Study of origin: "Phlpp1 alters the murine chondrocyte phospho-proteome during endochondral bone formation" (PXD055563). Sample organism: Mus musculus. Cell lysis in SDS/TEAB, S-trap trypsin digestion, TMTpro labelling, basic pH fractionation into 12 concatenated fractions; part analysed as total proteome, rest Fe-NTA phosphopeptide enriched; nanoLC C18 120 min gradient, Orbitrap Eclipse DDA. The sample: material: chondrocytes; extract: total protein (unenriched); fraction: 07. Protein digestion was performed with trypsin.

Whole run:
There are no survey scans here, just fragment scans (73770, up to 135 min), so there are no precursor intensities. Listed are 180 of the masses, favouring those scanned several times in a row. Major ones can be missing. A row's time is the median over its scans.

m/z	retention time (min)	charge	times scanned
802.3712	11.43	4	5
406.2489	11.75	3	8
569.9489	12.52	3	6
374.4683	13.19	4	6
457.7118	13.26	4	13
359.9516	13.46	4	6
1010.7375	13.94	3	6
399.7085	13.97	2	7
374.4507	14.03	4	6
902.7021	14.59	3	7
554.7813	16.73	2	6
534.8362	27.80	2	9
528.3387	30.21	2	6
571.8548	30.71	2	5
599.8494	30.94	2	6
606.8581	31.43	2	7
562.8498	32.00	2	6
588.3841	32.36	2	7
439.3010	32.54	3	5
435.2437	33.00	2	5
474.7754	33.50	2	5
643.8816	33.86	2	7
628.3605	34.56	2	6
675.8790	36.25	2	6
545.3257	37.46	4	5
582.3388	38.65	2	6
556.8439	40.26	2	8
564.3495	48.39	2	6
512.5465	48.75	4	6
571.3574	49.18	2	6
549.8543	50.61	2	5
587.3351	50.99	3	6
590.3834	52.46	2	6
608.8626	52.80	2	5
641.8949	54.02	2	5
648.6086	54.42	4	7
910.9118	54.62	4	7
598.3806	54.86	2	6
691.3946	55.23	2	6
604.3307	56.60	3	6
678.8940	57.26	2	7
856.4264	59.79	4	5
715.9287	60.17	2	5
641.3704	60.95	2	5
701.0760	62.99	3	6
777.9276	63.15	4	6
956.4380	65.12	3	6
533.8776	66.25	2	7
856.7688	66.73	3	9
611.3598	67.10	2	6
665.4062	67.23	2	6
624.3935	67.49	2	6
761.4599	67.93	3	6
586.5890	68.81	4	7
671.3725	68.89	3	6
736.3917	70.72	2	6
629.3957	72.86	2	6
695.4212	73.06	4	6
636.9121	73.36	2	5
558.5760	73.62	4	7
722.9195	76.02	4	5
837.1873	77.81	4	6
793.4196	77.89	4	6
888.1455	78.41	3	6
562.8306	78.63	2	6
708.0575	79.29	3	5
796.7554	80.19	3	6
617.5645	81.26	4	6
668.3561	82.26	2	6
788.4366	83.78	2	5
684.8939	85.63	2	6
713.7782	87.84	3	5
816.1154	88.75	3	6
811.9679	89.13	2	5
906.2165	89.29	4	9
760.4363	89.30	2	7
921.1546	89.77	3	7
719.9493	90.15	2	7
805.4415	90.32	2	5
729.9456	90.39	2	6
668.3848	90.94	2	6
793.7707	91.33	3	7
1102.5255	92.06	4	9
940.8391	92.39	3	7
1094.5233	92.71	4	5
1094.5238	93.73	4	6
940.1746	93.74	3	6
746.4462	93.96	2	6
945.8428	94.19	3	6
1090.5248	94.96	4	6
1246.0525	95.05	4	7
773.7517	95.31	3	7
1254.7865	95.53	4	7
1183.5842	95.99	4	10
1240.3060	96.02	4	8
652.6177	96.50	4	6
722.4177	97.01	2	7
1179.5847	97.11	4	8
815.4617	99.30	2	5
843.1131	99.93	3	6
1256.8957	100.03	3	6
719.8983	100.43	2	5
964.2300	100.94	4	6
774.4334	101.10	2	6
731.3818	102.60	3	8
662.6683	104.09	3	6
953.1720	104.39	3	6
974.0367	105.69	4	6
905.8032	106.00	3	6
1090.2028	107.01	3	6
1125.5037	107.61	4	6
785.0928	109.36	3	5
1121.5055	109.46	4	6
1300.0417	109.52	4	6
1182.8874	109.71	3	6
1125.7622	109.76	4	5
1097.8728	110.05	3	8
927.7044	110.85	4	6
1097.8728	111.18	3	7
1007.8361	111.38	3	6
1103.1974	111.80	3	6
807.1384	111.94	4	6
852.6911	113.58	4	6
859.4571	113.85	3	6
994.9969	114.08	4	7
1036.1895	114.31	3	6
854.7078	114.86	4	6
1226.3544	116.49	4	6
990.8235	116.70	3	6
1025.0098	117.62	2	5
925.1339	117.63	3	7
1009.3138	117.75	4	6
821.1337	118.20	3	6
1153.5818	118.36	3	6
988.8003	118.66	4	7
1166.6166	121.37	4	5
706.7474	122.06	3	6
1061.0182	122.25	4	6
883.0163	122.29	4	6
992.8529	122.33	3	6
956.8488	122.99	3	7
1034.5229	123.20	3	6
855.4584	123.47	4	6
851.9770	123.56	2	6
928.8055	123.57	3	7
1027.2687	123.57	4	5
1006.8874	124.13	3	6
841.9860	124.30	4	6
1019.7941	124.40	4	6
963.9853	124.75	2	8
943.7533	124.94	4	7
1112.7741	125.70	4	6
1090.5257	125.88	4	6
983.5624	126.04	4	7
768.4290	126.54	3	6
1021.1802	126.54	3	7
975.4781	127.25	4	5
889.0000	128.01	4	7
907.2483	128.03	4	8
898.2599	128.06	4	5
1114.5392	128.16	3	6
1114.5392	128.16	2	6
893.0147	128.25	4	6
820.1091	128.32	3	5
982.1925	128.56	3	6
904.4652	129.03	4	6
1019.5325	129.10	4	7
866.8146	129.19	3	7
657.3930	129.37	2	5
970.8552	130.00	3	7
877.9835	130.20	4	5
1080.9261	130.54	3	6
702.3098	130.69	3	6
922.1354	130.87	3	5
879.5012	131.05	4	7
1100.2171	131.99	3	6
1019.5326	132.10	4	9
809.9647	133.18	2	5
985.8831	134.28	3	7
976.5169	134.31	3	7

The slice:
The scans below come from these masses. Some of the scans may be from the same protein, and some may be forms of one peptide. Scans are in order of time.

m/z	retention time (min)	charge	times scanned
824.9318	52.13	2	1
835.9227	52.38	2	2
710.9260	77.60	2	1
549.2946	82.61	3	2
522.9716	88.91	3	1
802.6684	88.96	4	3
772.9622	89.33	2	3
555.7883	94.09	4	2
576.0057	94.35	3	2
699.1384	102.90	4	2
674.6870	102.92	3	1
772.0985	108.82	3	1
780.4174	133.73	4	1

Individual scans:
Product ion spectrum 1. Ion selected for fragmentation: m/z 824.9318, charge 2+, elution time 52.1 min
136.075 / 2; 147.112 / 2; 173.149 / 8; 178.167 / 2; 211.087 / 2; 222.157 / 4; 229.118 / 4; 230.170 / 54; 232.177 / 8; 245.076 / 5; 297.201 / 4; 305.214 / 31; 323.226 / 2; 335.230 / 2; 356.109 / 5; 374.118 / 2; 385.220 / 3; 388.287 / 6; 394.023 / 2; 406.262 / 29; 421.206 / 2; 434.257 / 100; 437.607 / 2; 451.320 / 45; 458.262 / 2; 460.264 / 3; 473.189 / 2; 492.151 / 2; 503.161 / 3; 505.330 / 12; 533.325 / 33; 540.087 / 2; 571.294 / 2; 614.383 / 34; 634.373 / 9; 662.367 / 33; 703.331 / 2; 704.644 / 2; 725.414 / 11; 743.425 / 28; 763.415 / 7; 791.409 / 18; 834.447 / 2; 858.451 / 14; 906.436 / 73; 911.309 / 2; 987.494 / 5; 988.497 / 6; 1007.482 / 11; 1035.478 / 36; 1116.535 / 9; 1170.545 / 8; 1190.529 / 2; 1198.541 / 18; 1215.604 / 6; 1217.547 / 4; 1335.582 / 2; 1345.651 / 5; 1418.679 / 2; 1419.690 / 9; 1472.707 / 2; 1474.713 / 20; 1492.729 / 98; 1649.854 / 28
Possible peptides:
- [TMTpro]-EVEEDEYK[TMTpro] (0.99)
Marked peaks: y1 451.320, y2 614.383, y3 743.425, y4 858.451, y5 987.494, y6 1116.535, y7 1215.604, b1 434.257, b2 533.325, b3 662.367, b4 791.409, b5 906.436, b6 1035.478, b7 1198.541, y3-18 725.414, a1 406.262, a2 505.330, a3 634.373, a4 763.415, a6 1007.482, a7 1170.545, int. VE 229.118, int. ED 245.076, int. EED-18 356.109, int. EED 374.118, int. VEED 473.189, int. EEDE 503.161, imm Y 136.075, tag ion 305.214, y5 isotope 988.497

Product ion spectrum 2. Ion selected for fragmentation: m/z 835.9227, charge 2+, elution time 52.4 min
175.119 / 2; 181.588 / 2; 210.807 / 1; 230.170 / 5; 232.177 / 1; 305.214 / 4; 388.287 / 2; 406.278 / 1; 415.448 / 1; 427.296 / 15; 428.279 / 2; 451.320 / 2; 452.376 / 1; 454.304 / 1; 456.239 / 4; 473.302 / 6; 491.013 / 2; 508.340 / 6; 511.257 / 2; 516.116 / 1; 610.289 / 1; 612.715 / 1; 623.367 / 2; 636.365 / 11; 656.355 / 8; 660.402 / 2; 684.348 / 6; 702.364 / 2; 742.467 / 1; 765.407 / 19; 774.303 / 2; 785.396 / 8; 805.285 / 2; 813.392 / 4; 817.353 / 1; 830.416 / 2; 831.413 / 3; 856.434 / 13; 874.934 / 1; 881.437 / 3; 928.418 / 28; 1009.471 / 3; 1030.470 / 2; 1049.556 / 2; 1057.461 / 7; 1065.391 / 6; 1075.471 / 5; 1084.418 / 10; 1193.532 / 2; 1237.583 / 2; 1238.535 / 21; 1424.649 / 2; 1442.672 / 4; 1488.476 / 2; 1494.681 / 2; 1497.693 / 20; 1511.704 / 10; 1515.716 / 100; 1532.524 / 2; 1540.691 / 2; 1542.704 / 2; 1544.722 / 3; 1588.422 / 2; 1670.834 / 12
Possible peptides:
- [TMTpro]-EVEEDEYK[TMTpro] and a sodium ion in place of a proton (+21.982 Da), position not fixed by the fragments (0.40)
- something unlisted (0.60)
Marked peaks: y1 451.320, b1 456.239, b3 684.348, b4 813.392, b5 928.418, b6 1057.461, a3 656.355, a4 785.396, precursor 1670.834, tag ion 305.214

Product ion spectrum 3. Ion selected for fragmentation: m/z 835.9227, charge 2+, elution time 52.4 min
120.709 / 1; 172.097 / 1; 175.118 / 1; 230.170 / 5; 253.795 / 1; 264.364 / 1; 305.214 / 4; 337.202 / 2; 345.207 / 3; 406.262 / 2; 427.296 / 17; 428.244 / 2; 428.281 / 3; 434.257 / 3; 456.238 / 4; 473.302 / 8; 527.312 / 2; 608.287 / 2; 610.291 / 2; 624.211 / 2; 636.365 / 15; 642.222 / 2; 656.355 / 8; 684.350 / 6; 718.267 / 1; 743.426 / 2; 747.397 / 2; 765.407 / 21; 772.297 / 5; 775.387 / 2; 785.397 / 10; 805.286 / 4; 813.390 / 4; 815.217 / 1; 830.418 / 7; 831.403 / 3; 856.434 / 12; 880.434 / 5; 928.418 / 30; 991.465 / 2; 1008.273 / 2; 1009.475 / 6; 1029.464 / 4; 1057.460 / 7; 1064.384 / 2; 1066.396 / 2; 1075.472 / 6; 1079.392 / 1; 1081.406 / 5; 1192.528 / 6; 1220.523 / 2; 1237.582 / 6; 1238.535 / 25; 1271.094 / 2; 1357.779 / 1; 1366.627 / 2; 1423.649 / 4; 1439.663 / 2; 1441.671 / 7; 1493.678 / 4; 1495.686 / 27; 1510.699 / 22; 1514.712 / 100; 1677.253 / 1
Against scan 1, this peptide measures about 21.98 Da heavier. Shared peaks include scan 1's b1 and y3. Shifted by that mass: scan 1's b3 to 684.350, b4 to 813.390, b5 to 928.418, b6 to 1057.460, b7 to 1220.523.
Possible peptides:
- [TMTpro]-EVEEDEYK[TMTpro] with a sodium ion in place of a proton (+21.982 Da) (unlocalised) (0.90)
Marked peaks: y3 743.426, y7 1237.582, b1 434.257, b3 684.350, b4 813.390, b5 928.418, b6 1057.460, b7 1220.523, y7-18^2+ 610.291, a1 406.262, a3 656.355, a4 785.397, a6 1029.464, a7 1192.528, tag ion 305.214

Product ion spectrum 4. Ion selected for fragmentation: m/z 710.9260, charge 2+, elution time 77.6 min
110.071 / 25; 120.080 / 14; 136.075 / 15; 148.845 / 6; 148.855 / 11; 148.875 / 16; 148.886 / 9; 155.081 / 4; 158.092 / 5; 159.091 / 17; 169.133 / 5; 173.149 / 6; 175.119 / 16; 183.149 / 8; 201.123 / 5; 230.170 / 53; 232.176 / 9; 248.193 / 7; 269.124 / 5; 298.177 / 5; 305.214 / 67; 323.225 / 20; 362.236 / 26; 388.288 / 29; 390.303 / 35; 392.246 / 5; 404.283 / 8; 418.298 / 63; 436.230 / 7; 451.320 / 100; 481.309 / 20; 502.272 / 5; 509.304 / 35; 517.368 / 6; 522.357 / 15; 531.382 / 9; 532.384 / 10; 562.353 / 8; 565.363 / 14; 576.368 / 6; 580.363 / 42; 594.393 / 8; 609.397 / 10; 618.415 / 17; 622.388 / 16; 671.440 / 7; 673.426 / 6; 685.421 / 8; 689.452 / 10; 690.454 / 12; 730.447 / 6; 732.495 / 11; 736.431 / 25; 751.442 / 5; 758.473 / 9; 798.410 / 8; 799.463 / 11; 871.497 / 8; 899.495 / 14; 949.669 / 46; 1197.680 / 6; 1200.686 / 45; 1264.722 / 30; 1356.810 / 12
Possible peptides:
- [TMTpro]-GFINYAK[TMTpro] (0.99)
Marked peaks: y1 451.320, y2 522.357, y3 685.421, y4 799.463, b1 362.236, b2 509.304, b3 622.388, b4 736.431, b5 899.495, a2 481.309, a3 594.393, a5 871.497, imm F 120.080, imm Y 136.075, tag ion 305.214

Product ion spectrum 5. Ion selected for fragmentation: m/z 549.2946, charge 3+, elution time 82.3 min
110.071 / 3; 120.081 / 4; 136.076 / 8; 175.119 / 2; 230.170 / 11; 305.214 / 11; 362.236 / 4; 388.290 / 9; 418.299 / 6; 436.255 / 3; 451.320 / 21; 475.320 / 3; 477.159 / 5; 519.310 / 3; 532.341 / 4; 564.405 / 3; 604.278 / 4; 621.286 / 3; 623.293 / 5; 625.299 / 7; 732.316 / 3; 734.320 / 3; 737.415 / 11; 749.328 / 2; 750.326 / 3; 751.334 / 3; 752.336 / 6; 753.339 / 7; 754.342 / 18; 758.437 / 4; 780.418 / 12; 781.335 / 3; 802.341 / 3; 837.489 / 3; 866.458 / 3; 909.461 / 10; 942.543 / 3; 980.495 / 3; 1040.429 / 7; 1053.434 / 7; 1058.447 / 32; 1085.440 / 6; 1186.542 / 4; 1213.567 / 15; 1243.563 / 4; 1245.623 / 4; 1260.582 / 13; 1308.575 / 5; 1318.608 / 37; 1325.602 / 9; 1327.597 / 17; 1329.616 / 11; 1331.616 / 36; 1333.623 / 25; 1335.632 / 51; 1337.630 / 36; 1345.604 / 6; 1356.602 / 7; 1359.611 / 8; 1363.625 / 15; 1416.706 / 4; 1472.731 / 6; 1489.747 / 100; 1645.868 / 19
Possible peptides:
- [TMTpro]-GLFDEYGSK[TMTpro] plus a sodium ion in place of a proton (+21.982 Da), site not determined (0.40)
- something unlisted (0.60)
Marked peaks: y1 451.320, y4 758.437, y5 909.461, b1 362.236, b2 475.320, b4 737.415, precursor 1645.868, imm F 120.081, imm Y 136.076, tag ion 305.214

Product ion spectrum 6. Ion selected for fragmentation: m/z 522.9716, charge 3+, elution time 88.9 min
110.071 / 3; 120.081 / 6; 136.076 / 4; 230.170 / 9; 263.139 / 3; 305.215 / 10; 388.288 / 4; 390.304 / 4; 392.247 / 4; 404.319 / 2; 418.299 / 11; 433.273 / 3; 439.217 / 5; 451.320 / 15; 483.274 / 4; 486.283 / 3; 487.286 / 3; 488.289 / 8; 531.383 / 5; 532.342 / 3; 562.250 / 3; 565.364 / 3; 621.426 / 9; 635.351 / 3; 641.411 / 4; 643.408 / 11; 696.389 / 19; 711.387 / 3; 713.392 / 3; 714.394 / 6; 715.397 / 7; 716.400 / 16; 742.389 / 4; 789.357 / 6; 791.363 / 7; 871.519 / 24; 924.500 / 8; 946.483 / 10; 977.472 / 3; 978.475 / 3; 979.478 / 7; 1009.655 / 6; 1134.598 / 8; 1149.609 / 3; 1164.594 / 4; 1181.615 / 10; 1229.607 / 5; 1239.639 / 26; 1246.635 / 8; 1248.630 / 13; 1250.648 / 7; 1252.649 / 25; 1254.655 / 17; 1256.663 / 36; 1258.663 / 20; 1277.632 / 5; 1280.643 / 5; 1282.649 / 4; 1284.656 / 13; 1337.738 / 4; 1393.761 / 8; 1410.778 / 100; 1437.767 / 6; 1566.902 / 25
Possible peptides:
- [TMTpro]-LYDIDVAK[TMTpro] plus a sodium ion in place of a proton (+21.982 Da), site not determined (0.90)
Marked peaks: y1 451.320, y3 621.426, y5 871.519, y7 1149.609, b1 418.299, b3 696.389, b5 946.483, a1 390.304, precursor 1566.902, imm Y 136.076, tag ion 305.215

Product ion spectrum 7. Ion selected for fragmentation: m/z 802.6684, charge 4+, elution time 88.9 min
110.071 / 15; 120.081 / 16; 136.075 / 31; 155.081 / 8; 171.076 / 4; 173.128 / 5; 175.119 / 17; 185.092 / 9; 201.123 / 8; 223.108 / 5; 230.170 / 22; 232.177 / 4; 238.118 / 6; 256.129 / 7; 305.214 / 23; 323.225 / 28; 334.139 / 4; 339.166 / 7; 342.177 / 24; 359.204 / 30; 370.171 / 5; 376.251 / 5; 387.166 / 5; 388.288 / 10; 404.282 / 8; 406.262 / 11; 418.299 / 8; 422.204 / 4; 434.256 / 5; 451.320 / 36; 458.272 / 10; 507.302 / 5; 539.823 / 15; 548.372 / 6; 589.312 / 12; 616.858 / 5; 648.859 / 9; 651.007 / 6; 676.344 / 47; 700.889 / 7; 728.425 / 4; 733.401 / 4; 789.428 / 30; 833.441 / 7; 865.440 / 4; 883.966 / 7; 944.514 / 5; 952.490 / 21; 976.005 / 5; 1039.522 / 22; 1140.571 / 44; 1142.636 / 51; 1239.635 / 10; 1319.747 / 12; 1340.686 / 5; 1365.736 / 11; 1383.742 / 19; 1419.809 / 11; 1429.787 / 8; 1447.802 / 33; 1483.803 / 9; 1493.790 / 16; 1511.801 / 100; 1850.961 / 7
Possible peptides:
- [TMTpro]-EM[Oxidation]K[TMTpro]EPGSQPGTTTVTSYLSMVPSR (0.99)
Marked peaks: y1 175.119, y3 359.204, y4 458.272, y5 589.312, y6 676.344, y7 789.428, y8 952.490, y9 1039.522, y10 1140.571, y11 1239.635, y12 1340.686, b1 434.256, b3^2+ 507.302, b4 1142.636, b6^2+ 648.859, b7 1383.742, b8 1511.801, b10^2+ 833.441, b11^2+ 883.966, y3-17 342.177, b7-64 1319.747, b7-18 1365.736, b8-64 1447.802, b8-18 1493.790, b13-18^2+ 976.005, a1 406.262, a8 1483.803, int. PG 155.081, int. TV-28 173.128, int. PS 185.092, int. TV 201.123, int. PGT-18 238.118, int. PGT 256.129, int. PGSQ 370.171, imm Y 136.075, tag ion 305.214

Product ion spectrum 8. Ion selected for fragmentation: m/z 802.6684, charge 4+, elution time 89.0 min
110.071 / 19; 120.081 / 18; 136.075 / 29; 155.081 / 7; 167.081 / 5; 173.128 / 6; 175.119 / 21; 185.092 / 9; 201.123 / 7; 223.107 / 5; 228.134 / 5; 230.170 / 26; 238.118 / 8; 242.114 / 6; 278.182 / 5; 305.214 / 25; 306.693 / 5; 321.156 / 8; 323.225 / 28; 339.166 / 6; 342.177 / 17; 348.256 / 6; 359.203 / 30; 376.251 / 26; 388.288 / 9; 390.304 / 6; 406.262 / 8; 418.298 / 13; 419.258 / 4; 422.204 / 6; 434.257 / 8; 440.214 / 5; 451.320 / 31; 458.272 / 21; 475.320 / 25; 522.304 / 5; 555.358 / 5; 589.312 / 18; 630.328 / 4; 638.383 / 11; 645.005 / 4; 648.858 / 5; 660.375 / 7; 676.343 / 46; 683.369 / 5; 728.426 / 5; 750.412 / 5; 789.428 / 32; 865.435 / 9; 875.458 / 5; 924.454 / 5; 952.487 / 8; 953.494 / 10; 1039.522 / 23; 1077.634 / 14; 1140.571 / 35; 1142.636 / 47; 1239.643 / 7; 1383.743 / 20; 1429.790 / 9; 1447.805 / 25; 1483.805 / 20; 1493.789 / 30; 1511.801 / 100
The same precursor as scan 7 and at about the same time. The peaks in common include scan 7's y4, y5, y6, y7, y8, y9, y10 and y11.
Possible peptides:
- [TMTpro]-EM[Oxidation]K[TMTpro]EPGSQPGTTTVTSYLSMVPSR (0.99)
Marked peaks: y1 175.119, y3 359.203, y4 458.272, y5 589.312, y6 676.343, y7 789.428, y8 952.487, y9 1039.522, y10 1140.571, y11 1239.643, b1 434.257, b4 1142.636, b6^2+ 648.858, b7 1383.743, b8 1511.801, y3-17 342.177, b7-18^2+ 683.369, b8-64 1447.805, b8-18 1493.789, b11-17^2+ 875.458, a1 406.262, a8 1483.805, int. PG 155.081, int. PS-18 167.081, int. TV-28 173.128, int. PS 185.092, int. TV 201.123, int. PGS 242.114, imm Y 136.075, tag ion 305.214

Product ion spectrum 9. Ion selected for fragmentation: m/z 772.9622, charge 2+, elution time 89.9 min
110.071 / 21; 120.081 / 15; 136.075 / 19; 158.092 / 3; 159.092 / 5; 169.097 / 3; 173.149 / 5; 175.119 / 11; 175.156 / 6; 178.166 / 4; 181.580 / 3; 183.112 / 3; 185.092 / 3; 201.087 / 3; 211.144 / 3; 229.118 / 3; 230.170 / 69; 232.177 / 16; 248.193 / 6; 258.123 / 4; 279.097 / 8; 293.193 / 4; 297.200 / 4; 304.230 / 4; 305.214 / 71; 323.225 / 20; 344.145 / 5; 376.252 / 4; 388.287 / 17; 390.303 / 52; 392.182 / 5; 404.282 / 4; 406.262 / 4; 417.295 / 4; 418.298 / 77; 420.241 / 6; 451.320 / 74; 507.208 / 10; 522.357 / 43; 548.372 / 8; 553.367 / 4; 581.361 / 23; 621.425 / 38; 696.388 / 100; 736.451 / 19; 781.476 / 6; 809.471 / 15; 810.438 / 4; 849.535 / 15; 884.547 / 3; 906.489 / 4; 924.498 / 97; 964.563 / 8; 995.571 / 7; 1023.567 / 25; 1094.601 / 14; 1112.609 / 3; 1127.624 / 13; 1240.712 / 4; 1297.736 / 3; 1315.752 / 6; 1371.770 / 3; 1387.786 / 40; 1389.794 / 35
Relative to scan 6, the neutral mass is about 21.98 Da lighter. The peaks in common include that scan's b1, b3, y1 and y3. Moved by the same mass: that scan's b5 to 924.498, y5 to 849.535, y7 to 1127.624.
Possible peptides:
- [TMTpro]-LYDIDVAK[TMTpro] (0.99)
Marked peaks: y1 451.320, y2 522.357, y3 621.425, y4 736.451, y5 849.535, y6 964.563, y7 1127.624, b1 418.298, b2 581.361, b3 696.388, b4 809.471, b5 924.498, b6 1023.567, b7 1094.601, b5-18 906.489, a1 390.303, a2 553.367, a4 781.476, a6 995.571, int. DI 229.118, int. YD 279.097, int. DID 344.145, int. YDI 392.182, int. YDID 507.208, imm Y 136.075, tag ion 305.214

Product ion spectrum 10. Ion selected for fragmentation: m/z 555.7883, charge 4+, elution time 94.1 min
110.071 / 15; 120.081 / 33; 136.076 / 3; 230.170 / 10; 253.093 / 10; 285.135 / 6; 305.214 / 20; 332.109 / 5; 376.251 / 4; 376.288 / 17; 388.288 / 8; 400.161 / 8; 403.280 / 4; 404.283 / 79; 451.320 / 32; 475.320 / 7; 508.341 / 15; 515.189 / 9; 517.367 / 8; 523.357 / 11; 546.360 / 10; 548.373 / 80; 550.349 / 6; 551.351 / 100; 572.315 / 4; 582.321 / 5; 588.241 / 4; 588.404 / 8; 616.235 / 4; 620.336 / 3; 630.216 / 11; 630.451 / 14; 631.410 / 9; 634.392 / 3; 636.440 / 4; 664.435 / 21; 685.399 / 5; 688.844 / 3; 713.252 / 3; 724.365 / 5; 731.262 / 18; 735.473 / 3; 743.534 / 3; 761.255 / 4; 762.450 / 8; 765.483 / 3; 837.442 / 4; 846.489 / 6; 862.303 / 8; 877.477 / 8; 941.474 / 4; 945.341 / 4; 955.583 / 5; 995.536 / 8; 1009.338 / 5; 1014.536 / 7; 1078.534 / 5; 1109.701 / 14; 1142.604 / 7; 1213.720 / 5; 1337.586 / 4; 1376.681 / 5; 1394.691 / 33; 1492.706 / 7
Possible peptides:
- [TMTpro]-VFITDDFHDMM[Oxidation]PK[TMTpro] (0.55)
- [TMTpro]-VFITDDFHDM[Oxidation]MPK[TMTpro] (0.45)
Marked peaks (best match): y1 451.320, y2 548.373, y5 941.474, y6 1078.534, b1 404.283, b2 551.351, b3 664.435, b4 765.483, b6 995.536, b7 1142.604, b9 1394.691, y3-64 631.410, y4-64 762.450, y5-64 877.477, y6-64 1014.536, y10-64 1492.706, b9-18 1376.681, b9-18^2+ 688.844, a1 376.288, a2 523.357, a3 636.440, int. HD 253.093, int. FH 285.135, int. TDD 332.109, int. DFH 400.161, int. DDFH 515.189, imm H 110.071, imm F 120.081, tag ion 305.214

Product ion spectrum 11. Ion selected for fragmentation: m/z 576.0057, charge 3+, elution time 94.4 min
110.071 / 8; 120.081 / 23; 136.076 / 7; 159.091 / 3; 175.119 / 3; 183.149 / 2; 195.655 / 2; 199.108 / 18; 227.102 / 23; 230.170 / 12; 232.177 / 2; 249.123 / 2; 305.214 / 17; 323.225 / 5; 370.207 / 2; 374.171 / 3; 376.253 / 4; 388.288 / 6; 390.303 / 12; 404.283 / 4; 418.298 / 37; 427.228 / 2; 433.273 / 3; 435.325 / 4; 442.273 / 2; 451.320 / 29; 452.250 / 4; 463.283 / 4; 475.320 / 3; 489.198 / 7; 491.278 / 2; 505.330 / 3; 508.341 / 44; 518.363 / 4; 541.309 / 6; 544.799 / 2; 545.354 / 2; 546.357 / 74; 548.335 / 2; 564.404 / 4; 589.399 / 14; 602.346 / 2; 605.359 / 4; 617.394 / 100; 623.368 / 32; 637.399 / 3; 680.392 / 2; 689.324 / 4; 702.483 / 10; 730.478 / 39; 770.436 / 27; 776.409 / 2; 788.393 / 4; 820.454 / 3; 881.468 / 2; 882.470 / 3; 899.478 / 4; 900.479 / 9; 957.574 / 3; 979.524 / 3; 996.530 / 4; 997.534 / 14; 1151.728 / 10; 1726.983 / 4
Possible peptides:
- [TMTpro]-IQALPEFDGK[TMTpro] (0.99)
Marked peaks: y1 451.320, y2 508.341, y3 623.368, y4 770.436, y5 899.478, y6 996.530, b1 418.298, b2 546.357, b3 617.394, b4 730.478, y3-18 605.359, y5-18 881.468, a1 390.303, a2 518.363, a3 589.399, a4 702.483, int. PE-28 199.108, int. PE 227.102, int. PEF 374.171, int. PEFD 489.198, imm F 120.081, tag ion 305.214

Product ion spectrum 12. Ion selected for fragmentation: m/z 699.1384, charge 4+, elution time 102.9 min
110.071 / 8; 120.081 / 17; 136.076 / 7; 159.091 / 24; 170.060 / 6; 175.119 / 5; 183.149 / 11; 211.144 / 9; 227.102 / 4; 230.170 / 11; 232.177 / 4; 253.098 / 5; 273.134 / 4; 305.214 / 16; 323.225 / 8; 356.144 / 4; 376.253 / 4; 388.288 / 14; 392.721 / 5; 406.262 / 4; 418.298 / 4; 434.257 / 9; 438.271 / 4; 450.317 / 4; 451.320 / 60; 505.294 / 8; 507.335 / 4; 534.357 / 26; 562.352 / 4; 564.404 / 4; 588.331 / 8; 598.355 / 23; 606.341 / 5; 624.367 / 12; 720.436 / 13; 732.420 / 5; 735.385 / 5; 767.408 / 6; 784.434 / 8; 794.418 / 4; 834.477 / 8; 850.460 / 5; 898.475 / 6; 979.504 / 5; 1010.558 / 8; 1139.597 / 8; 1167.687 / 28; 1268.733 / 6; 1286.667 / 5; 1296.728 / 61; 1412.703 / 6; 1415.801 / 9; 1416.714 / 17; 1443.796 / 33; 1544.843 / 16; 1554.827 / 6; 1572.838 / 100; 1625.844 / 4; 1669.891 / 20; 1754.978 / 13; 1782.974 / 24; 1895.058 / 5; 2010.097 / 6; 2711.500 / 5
Possible peptides:
- [TMTpro]-EATEK[TMTpro]EFEPLLNWM[Oxidation]K[TMTpro] (0.99)
Marked peaks: y1 451.320, y2 598.355, y3 784.434, y3^2+ 392.721, y4 898.475, b1 434.257, b2 505.294, b3 606.341, b4 735.385, b5 1167.687, b6 1296.728, b7 1443.796, b8 1572.838, b9 1669.891, b10 1782.974, b12 2010.097, y2-64 534.357, y3-64 720.436, y3-17 767.408, y4-64 834.477, b3-18 588.331, b8-18 1554.827, a1 406.262, a6 1268.733, a7 1415.801, a8 1544.843, a10 1754.978, int. PL-28 183.149, int. PL 211.144, int. EP 227.102, int. PLLN 438.271, int. EK[TMTpro] 562.352, imm F 120.081, imm W 159.091, tag ion 305.214

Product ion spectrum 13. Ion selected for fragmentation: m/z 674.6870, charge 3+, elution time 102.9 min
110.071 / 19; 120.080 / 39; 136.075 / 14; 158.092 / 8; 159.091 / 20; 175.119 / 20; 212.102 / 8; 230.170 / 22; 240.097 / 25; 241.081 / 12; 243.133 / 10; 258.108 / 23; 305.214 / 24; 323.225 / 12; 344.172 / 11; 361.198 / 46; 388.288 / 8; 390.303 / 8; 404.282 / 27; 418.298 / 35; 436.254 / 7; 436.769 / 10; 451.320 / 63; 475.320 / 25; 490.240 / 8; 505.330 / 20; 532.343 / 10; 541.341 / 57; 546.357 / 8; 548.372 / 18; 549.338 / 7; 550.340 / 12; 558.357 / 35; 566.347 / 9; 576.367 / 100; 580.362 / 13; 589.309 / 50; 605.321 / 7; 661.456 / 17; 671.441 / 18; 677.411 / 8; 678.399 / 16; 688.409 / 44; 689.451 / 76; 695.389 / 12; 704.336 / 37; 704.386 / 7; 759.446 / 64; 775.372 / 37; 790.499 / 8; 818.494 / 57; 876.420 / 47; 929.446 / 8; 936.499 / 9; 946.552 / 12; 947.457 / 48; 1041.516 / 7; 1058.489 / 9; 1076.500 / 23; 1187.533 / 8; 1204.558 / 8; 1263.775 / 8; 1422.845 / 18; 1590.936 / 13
Possible peptides:
- [TMTpro]-LGTLEQEATADVEWR (0.99)
Marked peaks: y1 175.119, y2 361.198, y3 490.240, y4 589.309, y5 704.336, y6 775.372, y7 876.420, y8 947.457, y9 1076.500, y10 1204.558, b1 418.298, b2 475.320, b3 576.367, b4 689.451, b5 818.494, b6 946.552, y1-17 158.092, y2-17 344.172, y8-18 929.446, y9-18 1058.489, y10-17 1187.533, b3-18 558.357, b4-18 671.441, a1 390.303, a3 548.372, a4 661.456, a5 790.499, int. EQ-18 240.097, int. LE 243.133, int. EQ 258.108, imm W 159.091, tag ion 305.214

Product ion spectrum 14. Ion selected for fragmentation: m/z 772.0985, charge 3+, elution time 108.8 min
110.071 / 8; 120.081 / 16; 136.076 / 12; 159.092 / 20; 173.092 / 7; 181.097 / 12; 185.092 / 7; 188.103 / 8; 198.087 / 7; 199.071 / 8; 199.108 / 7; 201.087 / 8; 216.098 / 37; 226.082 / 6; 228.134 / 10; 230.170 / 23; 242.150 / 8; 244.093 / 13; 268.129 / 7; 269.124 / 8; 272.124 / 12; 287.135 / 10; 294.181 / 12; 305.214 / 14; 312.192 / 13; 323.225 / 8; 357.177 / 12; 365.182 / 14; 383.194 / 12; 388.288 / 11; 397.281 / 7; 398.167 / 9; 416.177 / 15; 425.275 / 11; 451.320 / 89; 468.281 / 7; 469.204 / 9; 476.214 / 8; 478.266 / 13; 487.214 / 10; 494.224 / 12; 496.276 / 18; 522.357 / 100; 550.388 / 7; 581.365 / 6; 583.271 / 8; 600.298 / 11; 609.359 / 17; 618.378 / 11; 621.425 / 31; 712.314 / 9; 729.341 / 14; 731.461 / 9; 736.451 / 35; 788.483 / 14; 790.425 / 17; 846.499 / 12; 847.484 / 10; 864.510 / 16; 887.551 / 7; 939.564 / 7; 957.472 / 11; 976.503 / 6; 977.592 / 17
Possible peptides:
- NTAEALEPSPTLILQDVAK[TMTpro] (0.99)
Marked peaks: y1 451.320, y2 522.357, y3 621.425, y4 736.451, y5 864.510, y6 977.592, b2 216.098, b3 287.135, b4 416.177, b5 487.214, b6 600.298, b7 729.341, y5-18 846.499, y5-17 847.484, b2-18 198.087, b2-17 199.071, b3-18 269.124, b4-18 398.167, b5-18 469.204, b6-17 583.271, b7-17 712.314, a2 188.103, int. TA 173.092, int. PT-18 181.097, int. PS 185.092, int. PT 199.108, int. AE 201.087, int. LQ 242.150, int. QD 244.093, int. AEA 272.124, int. PTL-18 294.181, int. PTL 312.192, int. LQD 357.177, int. PSPT 383.194, int. PTLI 425.275, int. PSPTL 496.276, int. PSPTLI 609.359, tag ion 305.214

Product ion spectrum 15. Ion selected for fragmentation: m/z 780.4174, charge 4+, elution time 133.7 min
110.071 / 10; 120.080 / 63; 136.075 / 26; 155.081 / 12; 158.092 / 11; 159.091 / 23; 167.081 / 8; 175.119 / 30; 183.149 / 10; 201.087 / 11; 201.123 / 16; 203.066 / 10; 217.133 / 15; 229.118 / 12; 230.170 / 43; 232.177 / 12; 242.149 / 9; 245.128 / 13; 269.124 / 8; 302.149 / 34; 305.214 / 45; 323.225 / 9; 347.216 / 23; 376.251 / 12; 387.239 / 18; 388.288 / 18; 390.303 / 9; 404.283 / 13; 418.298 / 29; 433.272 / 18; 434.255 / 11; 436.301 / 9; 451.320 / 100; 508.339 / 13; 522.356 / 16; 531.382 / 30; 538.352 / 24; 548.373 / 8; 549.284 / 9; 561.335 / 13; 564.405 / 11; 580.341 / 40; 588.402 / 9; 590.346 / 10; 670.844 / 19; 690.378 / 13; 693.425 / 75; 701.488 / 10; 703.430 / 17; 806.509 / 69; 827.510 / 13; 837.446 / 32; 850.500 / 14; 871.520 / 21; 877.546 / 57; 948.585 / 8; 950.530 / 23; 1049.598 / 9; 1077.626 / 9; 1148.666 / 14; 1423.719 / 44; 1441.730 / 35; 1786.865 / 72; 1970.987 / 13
Possible peptides:
- [TMTpro]-EDEDDK[TMTpro]TVMDLAVVLFETATLR (0.99)
Marked peaks: y1 175.119, y5 561.335, y6 690.378, y7 837.446, y8 950.530, y9 1049.598, y10 1148.666, b1 434.255, b2 549.284, b6^2+ 670.844, b7 1441.730, b10 1786.865, b12 1970.987, y1-17 158.092, b7-18 1423.719, imm F 120.080, tag ion 305.214

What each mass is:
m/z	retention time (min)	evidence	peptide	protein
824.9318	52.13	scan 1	[TMTpro]-EVEEDEYK[TMTpro]	Hsp90b1
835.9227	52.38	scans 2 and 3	[TMTpro]-EVEEDEYK[TMTpro] and a sodium ion in place of a proton (+21.982 Da), position not fixed by the fragments	Hsp90b1
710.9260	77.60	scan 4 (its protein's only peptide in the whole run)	[TMTpro]-GFINYAK[TMTpro]	Ndfip1 (rests on one peptide)
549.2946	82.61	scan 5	[TMTpro]-GLFDEYGSK[TMTpro], carrying a sodium ion in place of a proton (+21.982 Da) at an undetermined site (only a guess)	Hsp90b1, if the peptide is right
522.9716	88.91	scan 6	[TMTpro]-LYDIDVAK[TMTpro] and a sodium ion in place of a proton (+21.982 Da), position not fixed by the fragments	Rpl23a
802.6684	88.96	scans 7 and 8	[TMTpro]-EM[Oxidation]K[TMTpro]EPGSQPGTTTVTSYLSMVPSR	Pvr
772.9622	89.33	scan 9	[TMTpro]-LYDIDVAK[TMTpro]	Rpl23a
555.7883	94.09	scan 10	[TMTpro]-VFITDDFHDMM[Oxidation]PK[TMTpro] (site uncertain)	Hsp90b1
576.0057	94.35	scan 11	[TMTpro]-IQALPEFDGK[TMTpro]	Hsp90b1
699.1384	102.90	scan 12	[TMTpro]-EATEK[TMTpro]EFEPLLNWM[Oxidation]K[TMTpro]	Hsp90b1
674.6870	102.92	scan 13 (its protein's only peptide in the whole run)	[TMTpro]-LGTLEQEATADVEWR	Imp4 (rests on one peptide)
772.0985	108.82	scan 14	NTAEALEPSPTLILQDVAK[TMTpro]	Pvr
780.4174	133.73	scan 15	[TMTpro]-EDEDDK[TMTpro]TVMDLAVVLFETATLR	Hsp90b1

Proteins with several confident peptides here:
- Scans 1, 3, 10, 11, 12 and 15: 5 peptides of Endoplasmin (Hsp90b1, P08113). These scans cover residues 349-356, 416-428, 577-586, 609-623 and 703-724 of its 802 residues. Scans 2 and 5 may belong here too.
- Scans 7, 8 and 14: 2 peptides of Cd155 (Pvr, Q91WP1). These scans cover residues 147-165 and 189-212 of its 408 residues.